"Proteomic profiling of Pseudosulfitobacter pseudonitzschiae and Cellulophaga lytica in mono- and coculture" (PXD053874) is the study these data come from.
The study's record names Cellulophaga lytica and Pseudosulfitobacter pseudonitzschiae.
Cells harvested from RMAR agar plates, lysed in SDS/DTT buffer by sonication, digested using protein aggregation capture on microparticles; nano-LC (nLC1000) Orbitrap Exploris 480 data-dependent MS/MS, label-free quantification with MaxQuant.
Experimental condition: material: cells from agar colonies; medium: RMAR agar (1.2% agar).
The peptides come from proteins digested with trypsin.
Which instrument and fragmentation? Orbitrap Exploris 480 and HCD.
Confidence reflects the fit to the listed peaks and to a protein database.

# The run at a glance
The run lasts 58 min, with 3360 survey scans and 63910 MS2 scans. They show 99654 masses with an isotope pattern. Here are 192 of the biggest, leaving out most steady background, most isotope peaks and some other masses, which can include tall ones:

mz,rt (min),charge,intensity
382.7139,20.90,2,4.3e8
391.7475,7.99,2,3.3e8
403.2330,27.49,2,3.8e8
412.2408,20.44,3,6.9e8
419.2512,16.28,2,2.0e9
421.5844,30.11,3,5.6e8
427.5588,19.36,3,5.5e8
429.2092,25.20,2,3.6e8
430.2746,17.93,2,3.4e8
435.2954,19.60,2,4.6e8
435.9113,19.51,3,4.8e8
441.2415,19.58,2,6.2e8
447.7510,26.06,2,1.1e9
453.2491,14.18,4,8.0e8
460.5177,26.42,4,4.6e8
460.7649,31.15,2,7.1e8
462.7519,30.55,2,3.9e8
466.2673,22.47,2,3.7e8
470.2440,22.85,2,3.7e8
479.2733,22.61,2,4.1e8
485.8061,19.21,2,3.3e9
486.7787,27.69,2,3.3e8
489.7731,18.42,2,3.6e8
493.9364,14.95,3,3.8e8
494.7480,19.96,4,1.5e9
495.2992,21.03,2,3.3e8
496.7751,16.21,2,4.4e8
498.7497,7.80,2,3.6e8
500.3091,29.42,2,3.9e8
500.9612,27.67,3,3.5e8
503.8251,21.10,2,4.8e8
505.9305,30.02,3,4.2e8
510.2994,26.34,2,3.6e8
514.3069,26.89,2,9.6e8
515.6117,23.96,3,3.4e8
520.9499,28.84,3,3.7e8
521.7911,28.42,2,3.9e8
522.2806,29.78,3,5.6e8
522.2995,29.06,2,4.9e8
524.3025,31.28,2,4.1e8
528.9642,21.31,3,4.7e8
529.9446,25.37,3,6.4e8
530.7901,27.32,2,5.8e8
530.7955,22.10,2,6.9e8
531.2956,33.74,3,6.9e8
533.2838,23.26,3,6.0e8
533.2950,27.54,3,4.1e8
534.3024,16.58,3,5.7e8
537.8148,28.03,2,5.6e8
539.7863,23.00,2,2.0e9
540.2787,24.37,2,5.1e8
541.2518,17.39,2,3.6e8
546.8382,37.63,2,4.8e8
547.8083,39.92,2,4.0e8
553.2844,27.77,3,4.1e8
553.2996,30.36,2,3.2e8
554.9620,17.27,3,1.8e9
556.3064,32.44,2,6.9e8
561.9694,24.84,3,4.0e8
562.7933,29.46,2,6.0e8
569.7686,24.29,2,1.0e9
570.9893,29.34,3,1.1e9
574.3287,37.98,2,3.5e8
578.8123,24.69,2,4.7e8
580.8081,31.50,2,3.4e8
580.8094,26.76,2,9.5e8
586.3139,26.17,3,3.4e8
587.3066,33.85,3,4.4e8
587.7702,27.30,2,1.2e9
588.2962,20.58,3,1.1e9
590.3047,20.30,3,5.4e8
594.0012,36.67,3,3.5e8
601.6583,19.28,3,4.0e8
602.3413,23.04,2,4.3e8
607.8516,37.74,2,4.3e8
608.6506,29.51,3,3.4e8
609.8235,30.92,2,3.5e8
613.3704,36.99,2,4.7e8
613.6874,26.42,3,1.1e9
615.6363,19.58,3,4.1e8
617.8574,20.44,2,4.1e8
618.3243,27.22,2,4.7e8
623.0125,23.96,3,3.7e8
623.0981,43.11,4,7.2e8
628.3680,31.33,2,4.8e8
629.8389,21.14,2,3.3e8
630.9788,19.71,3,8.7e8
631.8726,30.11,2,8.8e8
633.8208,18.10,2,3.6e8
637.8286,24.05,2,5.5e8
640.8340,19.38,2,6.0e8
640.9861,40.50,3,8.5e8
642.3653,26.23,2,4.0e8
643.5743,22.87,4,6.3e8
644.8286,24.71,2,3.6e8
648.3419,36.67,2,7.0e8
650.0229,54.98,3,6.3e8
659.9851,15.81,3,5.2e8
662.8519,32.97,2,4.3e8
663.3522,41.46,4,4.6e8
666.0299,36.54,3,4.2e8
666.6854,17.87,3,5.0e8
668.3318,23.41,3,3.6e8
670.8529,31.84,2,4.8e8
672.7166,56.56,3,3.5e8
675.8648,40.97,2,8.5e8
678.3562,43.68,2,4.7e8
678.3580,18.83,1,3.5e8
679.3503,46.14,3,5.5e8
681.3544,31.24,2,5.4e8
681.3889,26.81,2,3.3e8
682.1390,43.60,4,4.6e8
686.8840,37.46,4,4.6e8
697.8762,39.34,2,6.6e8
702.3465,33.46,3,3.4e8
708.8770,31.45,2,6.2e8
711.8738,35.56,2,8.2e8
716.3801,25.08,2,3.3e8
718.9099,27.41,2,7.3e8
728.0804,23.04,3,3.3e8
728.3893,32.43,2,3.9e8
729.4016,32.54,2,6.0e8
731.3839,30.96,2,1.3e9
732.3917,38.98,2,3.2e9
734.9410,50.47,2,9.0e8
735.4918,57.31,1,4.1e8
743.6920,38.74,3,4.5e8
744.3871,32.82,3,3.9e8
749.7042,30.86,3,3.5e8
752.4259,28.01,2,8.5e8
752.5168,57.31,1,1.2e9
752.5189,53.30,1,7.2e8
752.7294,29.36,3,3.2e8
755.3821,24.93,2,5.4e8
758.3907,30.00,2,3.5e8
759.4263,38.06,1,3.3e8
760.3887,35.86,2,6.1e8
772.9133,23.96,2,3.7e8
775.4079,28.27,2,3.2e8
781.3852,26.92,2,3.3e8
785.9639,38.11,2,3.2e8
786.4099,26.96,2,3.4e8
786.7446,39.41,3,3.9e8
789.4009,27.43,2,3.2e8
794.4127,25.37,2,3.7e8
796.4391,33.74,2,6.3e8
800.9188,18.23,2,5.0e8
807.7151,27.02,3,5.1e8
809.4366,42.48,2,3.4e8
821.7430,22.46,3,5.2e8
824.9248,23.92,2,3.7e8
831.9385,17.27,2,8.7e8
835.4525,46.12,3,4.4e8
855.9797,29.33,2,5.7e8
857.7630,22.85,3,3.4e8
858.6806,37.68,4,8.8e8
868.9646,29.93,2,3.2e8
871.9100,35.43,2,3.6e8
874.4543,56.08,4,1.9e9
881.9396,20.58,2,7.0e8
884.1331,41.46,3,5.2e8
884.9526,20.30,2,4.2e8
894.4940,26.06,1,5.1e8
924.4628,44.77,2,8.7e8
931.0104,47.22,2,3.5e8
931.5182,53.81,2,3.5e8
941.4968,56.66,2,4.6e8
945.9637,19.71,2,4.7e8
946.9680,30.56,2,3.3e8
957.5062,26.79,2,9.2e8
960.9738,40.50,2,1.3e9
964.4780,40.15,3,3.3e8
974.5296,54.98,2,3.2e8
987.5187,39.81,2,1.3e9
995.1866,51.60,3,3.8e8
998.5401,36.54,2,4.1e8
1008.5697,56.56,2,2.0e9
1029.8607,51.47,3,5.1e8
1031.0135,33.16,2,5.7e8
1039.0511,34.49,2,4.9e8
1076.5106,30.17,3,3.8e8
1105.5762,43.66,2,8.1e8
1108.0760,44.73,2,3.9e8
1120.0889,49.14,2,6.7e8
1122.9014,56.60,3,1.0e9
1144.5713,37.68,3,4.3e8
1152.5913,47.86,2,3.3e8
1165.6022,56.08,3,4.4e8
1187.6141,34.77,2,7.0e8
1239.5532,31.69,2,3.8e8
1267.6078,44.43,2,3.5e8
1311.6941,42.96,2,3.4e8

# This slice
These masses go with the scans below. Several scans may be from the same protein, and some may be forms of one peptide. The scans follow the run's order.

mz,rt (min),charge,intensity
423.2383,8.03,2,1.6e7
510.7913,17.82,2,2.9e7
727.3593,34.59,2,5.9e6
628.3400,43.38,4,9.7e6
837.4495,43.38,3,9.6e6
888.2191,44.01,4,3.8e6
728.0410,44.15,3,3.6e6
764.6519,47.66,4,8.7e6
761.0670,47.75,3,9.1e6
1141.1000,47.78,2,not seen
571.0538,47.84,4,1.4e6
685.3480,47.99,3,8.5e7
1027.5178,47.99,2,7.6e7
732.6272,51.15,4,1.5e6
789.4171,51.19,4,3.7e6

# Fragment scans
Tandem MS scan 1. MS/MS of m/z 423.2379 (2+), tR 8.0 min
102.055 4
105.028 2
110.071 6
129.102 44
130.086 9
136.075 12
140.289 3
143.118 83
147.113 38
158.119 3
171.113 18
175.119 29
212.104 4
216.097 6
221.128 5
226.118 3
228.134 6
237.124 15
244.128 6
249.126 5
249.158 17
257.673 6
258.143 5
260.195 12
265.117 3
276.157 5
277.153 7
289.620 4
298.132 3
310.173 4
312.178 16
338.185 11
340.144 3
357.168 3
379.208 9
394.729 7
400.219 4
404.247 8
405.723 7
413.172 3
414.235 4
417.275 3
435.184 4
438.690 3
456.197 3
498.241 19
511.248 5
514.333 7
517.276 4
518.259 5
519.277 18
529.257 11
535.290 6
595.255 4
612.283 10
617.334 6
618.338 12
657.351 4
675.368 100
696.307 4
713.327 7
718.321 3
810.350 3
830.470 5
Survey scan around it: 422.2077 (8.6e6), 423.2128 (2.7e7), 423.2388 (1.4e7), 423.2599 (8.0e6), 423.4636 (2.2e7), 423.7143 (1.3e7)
Rank 1: none found

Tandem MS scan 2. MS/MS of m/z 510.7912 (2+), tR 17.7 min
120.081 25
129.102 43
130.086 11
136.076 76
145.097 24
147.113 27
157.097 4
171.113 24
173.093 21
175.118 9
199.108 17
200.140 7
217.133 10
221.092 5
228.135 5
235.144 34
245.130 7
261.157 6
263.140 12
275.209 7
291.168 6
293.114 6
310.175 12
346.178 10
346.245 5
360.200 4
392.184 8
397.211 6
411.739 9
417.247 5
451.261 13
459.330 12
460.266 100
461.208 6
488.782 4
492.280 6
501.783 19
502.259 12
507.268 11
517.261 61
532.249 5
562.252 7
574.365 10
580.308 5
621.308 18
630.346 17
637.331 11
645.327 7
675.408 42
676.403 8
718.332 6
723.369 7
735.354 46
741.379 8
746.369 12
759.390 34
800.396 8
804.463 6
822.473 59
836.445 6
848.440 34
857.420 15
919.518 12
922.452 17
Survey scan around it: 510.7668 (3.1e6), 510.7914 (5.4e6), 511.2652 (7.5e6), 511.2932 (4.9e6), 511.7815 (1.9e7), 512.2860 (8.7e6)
Rank 1: TPFTDIAKK
Conf.: 0.99
Other possibilities: none in contention
From: Transcriptional regulator, AsnC family (Celly_2979, F0RCR4)
Peak identities: y1 (147.113), y2 (275.209), y3 (346.245), y4 (459.330), y5 (574.365), y6 (675.408), y7 (822.473), y7^2 (411.739), y8 (919.518), y8^2 (460.266), b2 (199.108), b3 (346.178), b5 (562.252), b7 (746.369), y1-H2O (129.102), y1-NH3 (130.086), y7-H2O (804.463), y8-H2O^2 (451.261), a2 (171.113), prec-H2O^2 (501.783), internal-PFTDIA (645.327), imm. F (120.081)

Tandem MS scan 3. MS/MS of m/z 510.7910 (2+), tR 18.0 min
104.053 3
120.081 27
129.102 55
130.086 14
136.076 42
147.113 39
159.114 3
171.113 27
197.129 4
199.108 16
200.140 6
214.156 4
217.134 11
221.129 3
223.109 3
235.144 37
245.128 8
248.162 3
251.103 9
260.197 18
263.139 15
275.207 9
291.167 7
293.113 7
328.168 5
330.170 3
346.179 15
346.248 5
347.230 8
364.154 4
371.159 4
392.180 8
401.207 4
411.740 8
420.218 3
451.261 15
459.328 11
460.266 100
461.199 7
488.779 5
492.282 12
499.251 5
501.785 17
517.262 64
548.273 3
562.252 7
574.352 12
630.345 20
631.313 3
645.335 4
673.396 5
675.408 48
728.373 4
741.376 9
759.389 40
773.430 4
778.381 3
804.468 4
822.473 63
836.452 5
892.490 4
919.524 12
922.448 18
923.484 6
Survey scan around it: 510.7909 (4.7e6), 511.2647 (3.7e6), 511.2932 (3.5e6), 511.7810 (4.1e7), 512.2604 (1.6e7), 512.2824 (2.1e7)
Same precursor as scan 2 and at about the same time. Recurring here: that scan's y3, y4, y5, y6, y7, y7^2, y8 and y8^2.
Rank 1: TPFTDIAKK
Conf.: 0.99
Other possibilities: none in contention
From: Transcriptional regulator, AsnC family (Celly_2979, F0RCR4)
Peak identities: y1 (147.113), y2 (275.207), y3 (346.248), y4 (459.328), y5 (574.352), y6 (675.408), y7 (822.473), y7^2 (411.740), y8 (919.524), y8^2 (460.266), b2 (199.108), b3 (346.179), b5 (562.252), y1-H2O (129.102), y1-NH3 (130.086), y7-H2O (804.468), y8-H2O^2 (451.261), b3-H2O (328.168), a2 (171.113), prec-H2O^2 (501.785), internal-AK (200.140), internal-PF-CO (217.134), internal-PF (245.128), internal-FTD (364.154), internal-TDIA (401.207), imm. F (120.081)

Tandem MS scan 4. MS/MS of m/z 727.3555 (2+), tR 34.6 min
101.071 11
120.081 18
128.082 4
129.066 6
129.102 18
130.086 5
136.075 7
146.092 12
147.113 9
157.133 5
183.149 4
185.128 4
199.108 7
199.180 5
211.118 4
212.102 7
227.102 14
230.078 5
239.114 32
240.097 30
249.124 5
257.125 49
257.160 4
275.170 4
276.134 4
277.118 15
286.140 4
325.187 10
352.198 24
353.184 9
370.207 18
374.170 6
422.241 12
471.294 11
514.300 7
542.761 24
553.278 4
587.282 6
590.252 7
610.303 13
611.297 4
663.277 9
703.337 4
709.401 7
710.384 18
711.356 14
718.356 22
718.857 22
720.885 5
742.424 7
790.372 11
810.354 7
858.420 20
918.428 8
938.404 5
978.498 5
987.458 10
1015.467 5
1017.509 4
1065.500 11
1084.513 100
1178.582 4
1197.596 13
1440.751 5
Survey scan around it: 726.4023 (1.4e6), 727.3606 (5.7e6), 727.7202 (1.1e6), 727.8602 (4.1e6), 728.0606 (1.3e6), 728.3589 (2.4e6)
Rank 1: QQIPEFTGMFQK
Conf.: 0.90
Other possibilities: none in contention
From: Ribosomal RNA small subunit methyltransferase A (rsmA, F0RBG6)
Peak identities: y1 (147.113), y2 (275.170), y3 (422.241), y4 (553.278), y5 (610.303), y6 (711.356), y7 (858.420), y8 (987.458), y9 (1084.513), y9^2 (542.761), y10 (1197.596), b2 (257.125), b3 (370.207), y1-H2O (129.102), y1-NH3 (130.086), y2-H2O (257.160), b2-H2O (239.114), b2-NH3 (240.097), b3-H2O (352.198), b3-NH3 (353.184), b9-NH3 (1015.467), a1 (101.071), prec-H2O^2 (718.356), prec-NH3^2 (718.857), internal-PE-CO (199.108), internal-PE (227.102), internal-FT (249.124), internal-FQ (276.134), internal-EF (277.118), internal-PEF (374.170), internal-PEFTGM (663.277), imm. F (120.081)

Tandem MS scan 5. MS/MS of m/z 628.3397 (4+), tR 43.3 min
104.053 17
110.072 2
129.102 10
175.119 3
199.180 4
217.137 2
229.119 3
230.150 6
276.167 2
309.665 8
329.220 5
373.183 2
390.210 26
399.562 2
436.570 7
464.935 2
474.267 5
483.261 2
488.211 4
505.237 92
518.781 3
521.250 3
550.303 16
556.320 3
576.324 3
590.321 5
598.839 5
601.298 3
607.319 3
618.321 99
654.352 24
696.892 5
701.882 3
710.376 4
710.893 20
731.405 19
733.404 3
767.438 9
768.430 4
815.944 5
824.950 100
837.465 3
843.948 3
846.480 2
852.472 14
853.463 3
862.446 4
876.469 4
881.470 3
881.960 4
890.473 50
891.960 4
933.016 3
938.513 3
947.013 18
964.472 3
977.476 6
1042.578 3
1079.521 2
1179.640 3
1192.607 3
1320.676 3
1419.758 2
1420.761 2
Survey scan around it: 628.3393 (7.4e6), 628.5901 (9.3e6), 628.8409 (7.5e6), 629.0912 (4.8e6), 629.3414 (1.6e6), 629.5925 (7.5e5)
Rank 1: TKVKLDEIDHQILDMLIDNTR
Conf.: 0.99
Other possibilities: none in contention
From: Transcriptional regulator, AsnC family (Celly_2979, F0RCR4)
Peak identities: y1 (175.119), y2 (276.167), y3 (390.210), y4 (505.237), y5 (618.321), y5^2 (309.665), y6 (731.405), y7 (862.446), y8 (977.476), b2 (230.150), b3 (329.220), b9 (1042.578), b10 (1179.640), b10^2 (590.321), b11^2 (654.352), b11^3 (436.570), b12^2 (710.893), b12^3 (474.267), b13^2 (767.438), b14^2 (824.950), b14^3 (550.303), b15^2 (890.473), b16^2 (947.013), y3-NH3 (373.183), y4-NH3 (488.211), y5-NH3 (601.298), b12-H2O^2 (701.882), b14-H2O^2 (815.944), b15-H2O^2 (881.470), b15-NH3^2 (881.960), internal-LD (229.119), imm. M (104.053), imm. H (110.072)

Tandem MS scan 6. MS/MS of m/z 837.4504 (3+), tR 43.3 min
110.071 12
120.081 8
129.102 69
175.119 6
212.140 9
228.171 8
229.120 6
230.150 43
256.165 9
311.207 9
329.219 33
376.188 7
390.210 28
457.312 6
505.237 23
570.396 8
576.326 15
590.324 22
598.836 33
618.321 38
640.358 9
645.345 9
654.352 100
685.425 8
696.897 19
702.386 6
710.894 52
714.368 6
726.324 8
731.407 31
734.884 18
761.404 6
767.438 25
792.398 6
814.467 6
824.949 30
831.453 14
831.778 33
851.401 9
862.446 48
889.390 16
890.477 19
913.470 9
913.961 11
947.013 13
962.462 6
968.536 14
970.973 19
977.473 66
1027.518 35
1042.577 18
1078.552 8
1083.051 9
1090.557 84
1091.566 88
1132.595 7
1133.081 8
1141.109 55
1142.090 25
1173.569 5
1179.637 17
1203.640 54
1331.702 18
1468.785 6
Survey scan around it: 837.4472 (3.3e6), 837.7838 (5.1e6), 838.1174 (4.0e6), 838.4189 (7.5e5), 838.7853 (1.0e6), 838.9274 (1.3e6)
Same neutral mass as scan 5, at another charge and at about the same time. Shared peaks include scan 5's b16^2, y1, y3, y4, y5, y6, y7 and y8.
Rank 1: TKVKLDEIDHQILDMLIDNTR
Conf.: 0.99
Other possibilities: none in contention
From: Transcriptional regulator, AsnC family (Celly_2979, F0RCR4)
Peak identities: y1 (175.119), y3 (390.210), y4 (505.237), y5 (618.321), y6 (731.407), y7 (862.446), y8 (977.473), y9 (1090.557), y10 (1203.640), y11 (1331.702), y12^2 (734.884), y13^2 (792.398), y16^2 (970.973), y17^2 (1027.518), y18^2 (1091.566), b2 (230.150), b3 (329.219), b4 (457.312), b5 (570.396), b6 (685.425), b7 (814.467), b9 (1042.577), b10 (1179.637), b10^2 (590.324), b11^2 (654.352), b12^2 (710.894), b13^2 (767.438), b14^2 (824.949), b15^2 (890.477), b16^2 (947.013), y16-NH3^2 (962.462), y18-NH3^2 (1083.051), b2-H2O (212.140), b3-H2O (311.207), b11-H2O^2 (645.345), b12-NH3^2 (702.386), prec-H2O^3 (831.453), prec-NH3^3 (831.778), internal-KV (228.171), internal-LD (229.120), imm. H (110.071)

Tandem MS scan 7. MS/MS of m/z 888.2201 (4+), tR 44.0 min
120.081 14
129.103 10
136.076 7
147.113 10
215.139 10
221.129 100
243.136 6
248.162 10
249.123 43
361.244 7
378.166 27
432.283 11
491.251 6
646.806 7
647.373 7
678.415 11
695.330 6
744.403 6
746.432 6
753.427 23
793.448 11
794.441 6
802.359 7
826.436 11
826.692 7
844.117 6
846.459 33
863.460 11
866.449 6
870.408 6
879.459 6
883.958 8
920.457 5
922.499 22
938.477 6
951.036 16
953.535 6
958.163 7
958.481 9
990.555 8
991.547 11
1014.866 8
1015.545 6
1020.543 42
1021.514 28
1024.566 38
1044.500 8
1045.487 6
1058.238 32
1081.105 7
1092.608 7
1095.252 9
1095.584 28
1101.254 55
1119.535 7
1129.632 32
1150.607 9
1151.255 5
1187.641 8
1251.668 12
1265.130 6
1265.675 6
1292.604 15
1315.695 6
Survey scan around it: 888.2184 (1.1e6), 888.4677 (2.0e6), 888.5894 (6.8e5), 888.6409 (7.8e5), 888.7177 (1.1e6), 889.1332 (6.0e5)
Rank 1: TFELSDNLKEDPIFGKRPEQLAVEDFVALTK
Conf.: 0.99
Other possibilities: none in contention
From: Ribosomal RNA small subunit methyltransferase A (rsmA, F0RBG6)
Peak identities: y1 (147.113), y2 (248.162), y3 (361.244), y4 (432.283), y6 (678.415), y7 (793.448), y8 (922.499), y10 (1092.608), y17^2 (951.036), y18^2 (1024.566), y19^2 (1081.105), y20^2 (1129.632), y20^3 (753.427), y22^2 (1251.668), y26^3 (991.547), y27^3 (1020.543), y28^3 (1058.238), y29^3 (1101.254), b2 (249.123), b3 (378.166), b4 (491.251), b11 (1292.604), b11^2 (646.806), b12^2 (695.330), b25^3 (958.163), y1-H2O (129.103), y18-H2O^2 (1015.545), a2 (221.129), prec-NH3^4 (883.958), internal-LT (215.139), internal-EL (243.136), imm. F (120.081)

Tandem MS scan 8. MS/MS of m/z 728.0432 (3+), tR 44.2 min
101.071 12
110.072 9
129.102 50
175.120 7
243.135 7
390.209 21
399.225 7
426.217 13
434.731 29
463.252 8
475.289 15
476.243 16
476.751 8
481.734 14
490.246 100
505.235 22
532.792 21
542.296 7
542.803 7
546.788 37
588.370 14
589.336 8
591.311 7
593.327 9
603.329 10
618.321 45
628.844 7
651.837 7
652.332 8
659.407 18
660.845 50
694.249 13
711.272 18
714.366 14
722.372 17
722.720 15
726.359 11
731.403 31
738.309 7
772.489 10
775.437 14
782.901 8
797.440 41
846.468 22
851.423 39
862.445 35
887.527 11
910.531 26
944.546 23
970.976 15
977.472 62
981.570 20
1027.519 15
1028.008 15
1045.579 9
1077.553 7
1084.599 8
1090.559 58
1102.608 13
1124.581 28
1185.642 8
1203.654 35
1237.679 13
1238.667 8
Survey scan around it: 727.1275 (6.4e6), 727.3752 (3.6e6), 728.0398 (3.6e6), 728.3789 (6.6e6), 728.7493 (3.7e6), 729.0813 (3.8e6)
Against scan 6, the neutral mass is about 328.22 Da lighter. Shared peaks include that scan's y5, y6, y7, y8, y9, y10, y16^2 and y17^2. Shifted by that mass, divided by the ion's charge: scan 6's b9 to 714.366 (b6 here), b10 to 851.423 (b7 here), b10^2 to 426.217 (b7^2 here), b11^2 to 490.246 (b8^2 here), b12^2 to 546.788 (b9^2 here).
Rank 1: KLDEIDHQILDMLIDNTR
Conf.: 0.99
Other possibilities: none in contention
From: Transcriptional regulator, AsnC family (Celly_2979, F0RCR4)
Peak identities: y1 (175.120), y3 (390.209), y4 (505.235), y5 (618.321), y6 (731.403), y7 (862.445), y8 (977.472), y9 (1090.559), y10 (1203.654), y16^2 (970.976), y17^2 (1027.519), b6 (714.366), b7 (851.423), b7^2 (426.217), b8^2 (490.246), b9^2 (546.788), b10^2 (603.329), b11^2 (660.845), b12^2 (726.359), b13^2 (782.901), y10-H2O (1185.642), y10-H2O^2 (593.327), b8-NH3^2 (481.734), b11-H2O^2 (651.837), b11-NH3^2 (652.332), prec-NH3^3 (722.372), internal-EI (243.135), imm. Q (101.071), imm. H (110.072)

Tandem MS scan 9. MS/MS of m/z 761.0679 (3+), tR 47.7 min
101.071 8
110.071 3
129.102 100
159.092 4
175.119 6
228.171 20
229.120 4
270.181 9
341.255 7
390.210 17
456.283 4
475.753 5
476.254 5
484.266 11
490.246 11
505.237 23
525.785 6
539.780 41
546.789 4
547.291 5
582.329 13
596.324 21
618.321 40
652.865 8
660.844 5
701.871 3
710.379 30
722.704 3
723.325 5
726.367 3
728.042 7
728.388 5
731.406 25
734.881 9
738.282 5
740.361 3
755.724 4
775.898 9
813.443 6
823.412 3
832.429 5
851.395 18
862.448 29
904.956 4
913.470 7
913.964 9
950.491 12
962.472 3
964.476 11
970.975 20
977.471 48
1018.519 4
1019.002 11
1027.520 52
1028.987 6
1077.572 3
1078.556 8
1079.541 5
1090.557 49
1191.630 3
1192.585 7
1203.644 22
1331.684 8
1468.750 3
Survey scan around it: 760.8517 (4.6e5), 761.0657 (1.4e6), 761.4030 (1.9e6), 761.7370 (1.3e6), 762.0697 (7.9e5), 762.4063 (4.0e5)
Against scan 8, this peptide measures about 99.07 Da heavier. Shared peaks include that scan's y5, y6, y7, y8, y9, y10, y16^2 and y17^2. Moved by the same mass, divided by the ion's charge: scan 8's b6 to 813.443 (b7 here), b7 to 950.491 (b8 here), b7^2 to 475.753 (b8^2 here), b8^2 to 539.780 (b9^2 here), b9^2 to 596.324 (b10^2 here).
Rank 1: VKLDEIDHQILDMLIDNTR
Conf.: 0.99
Other possibilities: none in contention
From: Transcriptional regulator, AsnC family (Celly_2979, F0RCR4)
Peak identities: y1 (175.119), y3 (390.210), y4 (505.237), y5 (618.321), y6 (731.406), y7 (862.448), y8 (977.471), y9 (1090.557), y10 (1203.644), y11 (1331.684), y12 (1468.750), y12^2 (734.881), y15^2 (913.470), y16^2 (970.975), y17^2 (1027.520), y18^3 (728.042), b2 (228.171), b3 (341.255), b4 (456.283), b7 (813.443), b8 (950.491), b8^2 (475.753), b9 (1078.556), b9^2 (539.780), b10 (1191.630), b10^2 (596.324), b11^2 (652.865), b12^2 (710.379), b13^2 (775.898), y12-NH3^2 (726.367), y15-NH3^2 (904.956), y16-NH3^2 (962.472), y17-H2O^2 (1018.519), y17-NH3^2 (1019.002), b12-NH3^2 (701.871), internal-LD (229.120), imm. Q (101.071), imm. H (110.071), b8^2 13C (476.254), y15^2 13C (913.964)

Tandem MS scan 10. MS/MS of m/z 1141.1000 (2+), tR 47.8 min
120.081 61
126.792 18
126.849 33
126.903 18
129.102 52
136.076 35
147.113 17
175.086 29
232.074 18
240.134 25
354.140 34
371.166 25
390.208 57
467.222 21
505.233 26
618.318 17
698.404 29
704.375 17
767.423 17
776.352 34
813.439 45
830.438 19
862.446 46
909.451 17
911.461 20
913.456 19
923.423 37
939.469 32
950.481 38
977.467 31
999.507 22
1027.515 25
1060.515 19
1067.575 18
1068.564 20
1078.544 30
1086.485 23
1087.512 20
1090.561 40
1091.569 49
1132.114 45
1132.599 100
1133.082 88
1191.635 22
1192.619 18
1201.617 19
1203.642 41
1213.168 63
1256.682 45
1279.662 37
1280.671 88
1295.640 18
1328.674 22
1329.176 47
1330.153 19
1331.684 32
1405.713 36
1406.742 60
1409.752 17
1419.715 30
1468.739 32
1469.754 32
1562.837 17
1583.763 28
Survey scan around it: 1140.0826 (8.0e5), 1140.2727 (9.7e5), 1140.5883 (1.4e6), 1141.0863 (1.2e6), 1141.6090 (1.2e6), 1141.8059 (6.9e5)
The same neutral mass as scan 9, in a different charge state and at about the same time. The peaks in common include that scan's y7, y8, y9, y10, y11, y12, y15^2 and y17^2.
Rank 1: VKLDEIDHQILDMLIDNTR
Conf.: 0.99
Other possibilities: none in contention
From: Transcriptional regulator, AsnC family (Celly_2979, F0RCR4)
Peak identities: y3 (390.208), y4 (505.233), y5 (618.318), y7 (862.446), y8 (977.467), y9 (1090.561), y10 (1203.642), y11 (1331.684), y12 (1468.739), y13 (1583.763), y15^2 (913.456), y17^2 (1027.515), y18^2 (1091.569), b6 (698.404), b7 (813.439), b8 (950.481), b9 (1078.544), b10 (1191.635), prec-NH3^2 (1132.599), y12 13C (1469.754)

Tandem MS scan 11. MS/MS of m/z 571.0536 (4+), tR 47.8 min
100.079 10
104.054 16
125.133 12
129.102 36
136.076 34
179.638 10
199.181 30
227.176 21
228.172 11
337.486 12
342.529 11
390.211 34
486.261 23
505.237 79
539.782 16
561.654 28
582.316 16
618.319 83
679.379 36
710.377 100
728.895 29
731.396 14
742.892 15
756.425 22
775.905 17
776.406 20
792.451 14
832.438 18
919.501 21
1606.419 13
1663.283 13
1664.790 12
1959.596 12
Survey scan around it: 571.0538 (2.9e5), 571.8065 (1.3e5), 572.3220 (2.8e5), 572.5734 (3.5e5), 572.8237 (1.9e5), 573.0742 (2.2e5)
The same neutral mass as scan 10, in a different charge state and at about the same time. Shared peaks include scan 10's y3, y4 and y5.
Rank 1: VKLDEIDHQILDMLIDNTR
Conf.: 0.90
Other possibilities: none in contention
From: Transcriptional regulator, AsnC family (Celly_2979, F0RCR4)
Peak identities: y3 (390.211), y4 (505.237), y5 (618.319), y6 (731.396), b2 (228.172), b9^2 (539.782), b12^2 (710.377), b13^2 (775.905), b14^2 (832.438), internal-IL-CO (199.181), internal-IL (227.176), imm. M (104.054), b13^2 13C (776.406)

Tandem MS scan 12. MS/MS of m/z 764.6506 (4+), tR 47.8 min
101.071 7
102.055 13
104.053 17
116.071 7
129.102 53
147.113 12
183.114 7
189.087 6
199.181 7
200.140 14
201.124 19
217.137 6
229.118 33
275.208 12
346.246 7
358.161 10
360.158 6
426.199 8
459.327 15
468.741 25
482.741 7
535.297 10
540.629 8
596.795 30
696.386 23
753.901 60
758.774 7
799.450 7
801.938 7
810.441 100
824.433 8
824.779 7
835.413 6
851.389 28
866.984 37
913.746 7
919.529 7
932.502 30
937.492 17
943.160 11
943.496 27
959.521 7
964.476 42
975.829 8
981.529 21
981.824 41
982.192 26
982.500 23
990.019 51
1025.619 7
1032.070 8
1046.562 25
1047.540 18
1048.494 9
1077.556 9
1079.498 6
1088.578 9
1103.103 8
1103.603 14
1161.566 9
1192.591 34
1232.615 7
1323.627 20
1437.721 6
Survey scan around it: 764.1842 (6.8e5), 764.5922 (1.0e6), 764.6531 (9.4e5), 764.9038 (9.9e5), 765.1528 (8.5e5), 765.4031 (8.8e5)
Against scan 2, this peptide measures about 2035.01 Da heavier. Recurring here: that scan's y1, y2, y3, y4 and y8.
Rank 1: LDEIDHQILDMLIDNTRTPFTDIAKK
Conf.: 0.99
Other possibilities: none in contention
From: Transcriptional regulator, AsnC family (Celly_2979, F0RCR4)
Peak identities: y1 (147.113), y2 (275.208), y3 (346.246), y4 (459.327), y8 (919.529), y12^2 (696.386), y13^2 (753.901), y14^2 (810.441), y14^3 (540.629), y15^2 (866.984), y16^2 (932.502), y17^2 (990.019), y18^2 (1046.562), y19^2 (1103.103), y24^3 (943.160), b2 (229.118), b3 (358.161), b7 (851.389), b7^2 (426.199), b8 (964.476), b8^2 (482.741), b9 (1077.556), b10 (1192.591), b10^2 (596.795), b11 (1323.627), y1-H2O (129.102), b21-H2O^2 (1232.615), a2 (201.124), internal-AK (200.140), internal-LDM (360.158), imm. Q (101.071), imm. E (102.055), imm. M (104.053), y24^3 13C (943.496), y19^2 13C (1103.603)

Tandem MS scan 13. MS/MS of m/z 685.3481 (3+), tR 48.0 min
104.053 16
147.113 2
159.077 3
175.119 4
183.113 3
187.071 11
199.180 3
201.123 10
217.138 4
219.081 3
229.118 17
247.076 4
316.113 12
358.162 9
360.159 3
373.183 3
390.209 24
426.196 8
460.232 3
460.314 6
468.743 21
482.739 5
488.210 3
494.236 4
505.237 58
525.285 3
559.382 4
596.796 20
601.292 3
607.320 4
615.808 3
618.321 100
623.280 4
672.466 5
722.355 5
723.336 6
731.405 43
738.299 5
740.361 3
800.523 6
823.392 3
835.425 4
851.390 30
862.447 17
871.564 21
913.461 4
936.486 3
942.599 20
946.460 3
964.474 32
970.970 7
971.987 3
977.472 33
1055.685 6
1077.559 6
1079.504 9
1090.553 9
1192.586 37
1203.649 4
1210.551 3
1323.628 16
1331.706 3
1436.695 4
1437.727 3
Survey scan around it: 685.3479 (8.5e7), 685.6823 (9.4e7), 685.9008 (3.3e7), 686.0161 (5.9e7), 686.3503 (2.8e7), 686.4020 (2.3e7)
Compared with scan 8, this peptide measures about 128.09 Da lighter. Recurring here: scan 8's y4, y5, y6, y7, y8, y9, y10 and y16^2. Shifted by that mass, divided by the ion's charge: that scan's b7 to 723.336 (b6 here), b8^2 to 426.196 (b7^2 here), b9^2 to 482.739 (b8^2 here), b11^2 to 596.796 (b10^2 here).
Rank 1: LDEIDHQILDMLIDNTR
Conf.: 0.99
Other possibilities: none in contention
From: Transcriptional regulator, AsnC family (Celly_2979, F0RCR4)
Peak identities: y1 (175.119), y3 (390.209), y4 (505.237), y5 (618.321), y6 (731.405), y7 (862.447), y8 (977.472), y9 (1090.553), y10 (1203.649), y11 (1331.706), y15^2 (913.461), y16^2 (970.970), b2 (229.118), b3 (358.162), b6 (723.336), b7 (851.390), b7^2 (426.196), b8 (964.474), b8^2 (482.739), b9 (1077.559), b10 (1192.586), b10^2 (596.796), b11 (1323.628), y3-NH3 (373.183), y4-NH3 (488.210), y5-NH3 (601.292), b8-H2O (946.460), a2 (201.123), a7 (823.392), internal-DM-CO (219.081), internal-DM (247.076), internal-LDM (360.159), internal-IDHQ (494.236), imm. M (104.053)

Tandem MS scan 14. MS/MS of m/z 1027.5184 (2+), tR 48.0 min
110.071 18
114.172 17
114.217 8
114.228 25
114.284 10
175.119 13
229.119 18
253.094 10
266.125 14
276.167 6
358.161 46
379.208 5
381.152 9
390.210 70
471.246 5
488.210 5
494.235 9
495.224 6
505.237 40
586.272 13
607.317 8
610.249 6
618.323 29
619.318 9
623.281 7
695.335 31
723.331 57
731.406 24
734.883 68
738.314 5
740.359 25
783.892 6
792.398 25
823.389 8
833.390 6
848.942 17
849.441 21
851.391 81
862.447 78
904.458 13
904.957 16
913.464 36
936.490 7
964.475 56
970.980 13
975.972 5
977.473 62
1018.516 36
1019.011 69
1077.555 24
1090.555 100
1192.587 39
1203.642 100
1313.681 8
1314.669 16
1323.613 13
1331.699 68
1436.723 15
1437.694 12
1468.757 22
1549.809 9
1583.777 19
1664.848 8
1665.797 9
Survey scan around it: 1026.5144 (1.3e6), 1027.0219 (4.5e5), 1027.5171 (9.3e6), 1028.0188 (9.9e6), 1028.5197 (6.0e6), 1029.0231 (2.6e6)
Same neutral mass as scan 13, in a different charge state and at about the same time. Recurring here: scan 13's y6, y7, y8, y9, y10, y11, y15^2 and y16^2.
Rank 1: LDEIDHQILDMLIDNTR
Conf.: 0.99
Other possibilities: none in contention
From: Transcriptional regulator, AsnC family (Celly_2979, F0RCR4)
Peak identities: y1 (175.119), y2 (276.167), y3 (390.210), y4 (505.237), y5 (618.323), y6 (731.406), y7 (862.447), y8 (977.473), y9 (1090.555), y10 (1203.642), y11 (1331.699), y12 (1468.757), y12^2 (734.883), y13 (1583.777), y13^2 (792.398), y14^2 (848.942), y15^2 (913.464), y16^2 (970.980), b2 (229.119), b3 (358.161), b4 (471.246), b5 (586.272), b6 (723.331), b7 (851.391), b8 (964.475), b9 (1077.555), b10 (1192.587), b12 (1436.723), y4-NH3 (488.210), y11-H2O (1313.681), y11-NH3 (1314.669), y15-H2O^2 (904.458), a6 (695.335), prec-H2O^2 (1018.516), prec-NH3^2 (1019.011), internal-DH (253.094), internal-HQ (266.125), internal-HQI (379.208), internal-DHQ (381.152), internal-IDHQ (494.235), internal-EIDH (495.224), imm. H (110.071), y14^2 13C (849.441), y15-H2O^2 13C (904.957)

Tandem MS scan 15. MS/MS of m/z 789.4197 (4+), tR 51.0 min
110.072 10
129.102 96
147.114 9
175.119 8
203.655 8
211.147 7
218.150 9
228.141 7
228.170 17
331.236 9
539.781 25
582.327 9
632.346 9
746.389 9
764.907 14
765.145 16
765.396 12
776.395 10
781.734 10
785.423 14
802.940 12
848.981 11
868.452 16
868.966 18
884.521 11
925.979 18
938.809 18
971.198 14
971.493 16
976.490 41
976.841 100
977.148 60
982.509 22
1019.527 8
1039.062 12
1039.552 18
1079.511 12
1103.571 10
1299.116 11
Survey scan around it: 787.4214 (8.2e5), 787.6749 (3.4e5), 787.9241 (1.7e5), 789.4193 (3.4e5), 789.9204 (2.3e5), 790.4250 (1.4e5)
Rank 1: VKLDEIDHQILDMLIDNTRTPFTDIAK
Conf.: 0.90
Other possibilities: none in contention
From: Transcriptional regulator, AsnC family (Celly_2979, F0RCR4)
Peak identities: y1 (147.114), y2 (218.150), y3 (331.236), y11^2 (632.346), y13^2 (746.389), y14^2 (802.940), y15^2 (868.452), y16^2 (925.979), y17^2 (982.509), y18^2 (1039.062), y24^3 (938.809), y25^3 (976.490), b2 (228.170), b9^2 (539.781), y1-H2O (129.102), b2-NH3 (211.147), imm. H (110.072)

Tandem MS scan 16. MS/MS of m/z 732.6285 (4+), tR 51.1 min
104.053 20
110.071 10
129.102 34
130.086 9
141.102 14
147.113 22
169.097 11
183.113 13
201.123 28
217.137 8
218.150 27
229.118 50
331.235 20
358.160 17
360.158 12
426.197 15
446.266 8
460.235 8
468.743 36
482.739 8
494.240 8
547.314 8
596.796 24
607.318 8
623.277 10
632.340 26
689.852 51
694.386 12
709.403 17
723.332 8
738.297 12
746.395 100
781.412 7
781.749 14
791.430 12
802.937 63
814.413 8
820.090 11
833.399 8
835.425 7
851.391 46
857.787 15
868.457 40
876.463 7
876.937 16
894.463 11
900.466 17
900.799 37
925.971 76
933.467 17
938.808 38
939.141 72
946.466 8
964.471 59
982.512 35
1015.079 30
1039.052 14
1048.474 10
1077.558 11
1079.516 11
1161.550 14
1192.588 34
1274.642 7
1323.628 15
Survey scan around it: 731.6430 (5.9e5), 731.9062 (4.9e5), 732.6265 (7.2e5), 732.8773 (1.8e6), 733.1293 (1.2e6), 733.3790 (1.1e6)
Relative to scan 12, the neutral mass is about 128.09 Da lighter. Shared peaks include scan 12's b7^2, b8, b8^2, b9, b10, b10^2, b11 and y1. Shifted by that mass, divided by the ion's charge: that scan's y3 to 218.150 (y2 here), y4 to 331.235 (y3 here), y8 to 791.430 (y7 here), y12^2 to 632.340 (y11^2 here), y13^2 to 689.852 (y12^2 here).
Rank 1: LDEIDHQILDMLIDNTRTPFTDIAK
Conf.: 0.99
Other possibilities: none in contention
From: Transcriptional regulator, AsnC family (Celly_2979, F0RCR4)
Peak identities: y1 (147.113), y2 (218.150), y3 (331.235), y4 (446.266), y5 (547.314), y7 (791.430), y11^2 (632.340), y12^2 (689.852), y12^3 (460.235), y13^2 (746.395), y14^2 (802.937), y15^2 (868.457), y16^2 (925.971), y17^2 (982.512), y18^2 (1039.052), y20^3 (781.412), y23^3 (900.466), y24^3 (938.808), b2 (229.118), b3 (358.160), b6 (723.332), b7 (851.391), b7^2 (426.197), b8 (964.471), b8^2 (482.739), b9 (1077.558), b10 (1192.588), b10^2 (596.796), b11 (1323.628), y1-H2O (129.102), y1-NH3 (130.086), b8-H2O (946.466), a2 (201.123), internal-LDM (360.158), internal-IDHQ (494.240), imm. M (104.053), imm. H (110.071), y20^3 13C (781.749), y23^3 13C (900.799), y24^3 13C (939.141)

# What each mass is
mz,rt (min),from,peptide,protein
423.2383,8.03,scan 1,unknown,-
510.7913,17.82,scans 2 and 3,TPFTDIAKK,"Transcriptional regulator, AsnC family (F0RCR4)"
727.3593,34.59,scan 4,QQIPEFTGMFQK,rsmA
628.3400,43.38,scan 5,TKVKLDEIDHQILDMLIDNTR,"Transcriptional regulator, AsnC family (F0RCR4)"
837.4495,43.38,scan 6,TKVKLDEIDHQILDMLIDNTR,"Transcriptional regulator, AsnC family (F0RCR4)"
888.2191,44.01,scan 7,TFELSDNLKEDPIFGKRPEQLAVEDFVALTK,rsmA
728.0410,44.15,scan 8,KLDEIDHQILDMLIDNTR,"Transcriptional regulator, AsnC family (F0RCR4)"
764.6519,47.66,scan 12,LDEIDHQILDMLIDNTRTPFTDIAKK,"Transcriptional regulator, AsnC family (F0RCR4)"
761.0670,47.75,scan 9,VKLDEIDHQILDMLIDNTR,"Transcriptional regulator, AsnC family (F0RCR4)"
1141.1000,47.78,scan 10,VKLDEIDHQILDMLIDNTR,"Transcriptional regulator, AsnC family (F0RCR4)"
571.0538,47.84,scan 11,VKLDEIDHQILDMLIDNTR,"Transcriptional regulator, AsnC family (F0RCR4)"
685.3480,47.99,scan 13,LDEIDHQILDMLIDNTR,"Transcriptional regulator, AsnC family (F0RCR4)"
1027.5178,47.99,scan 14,LDEIDHQILDMLIDNTR,"Transcriptional regulator, AsnC family (F0RCR4)"
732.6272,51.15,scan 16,LDEIDHQILDMLIDNTRTPFTDIAK,"Transcriptional regulator, AsnC family (F0RCR4)"
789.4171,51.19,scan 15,VKLDEIDHQILDMLIDNTRTPFTDIAK,"Transcriptional regulator, AsnC family (F0RCR4)"

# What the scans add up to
- Scans 2, 3, 5, 6, 8, 9, 10, 11, 12, 13, 14, 15 and 16: 8 peptides of Transcriptional regulator, AsnC family (Celly_2979, F0RCR4). These scans cover residues 2-31 of its 159 residues.
- Scans 4 and 7: 2 peptides of Ribosomal RNA small subunit methyltransferase A (rsmA, F0RBG6). These scans cover residues 150-161 and 249-279 of its 286 residues.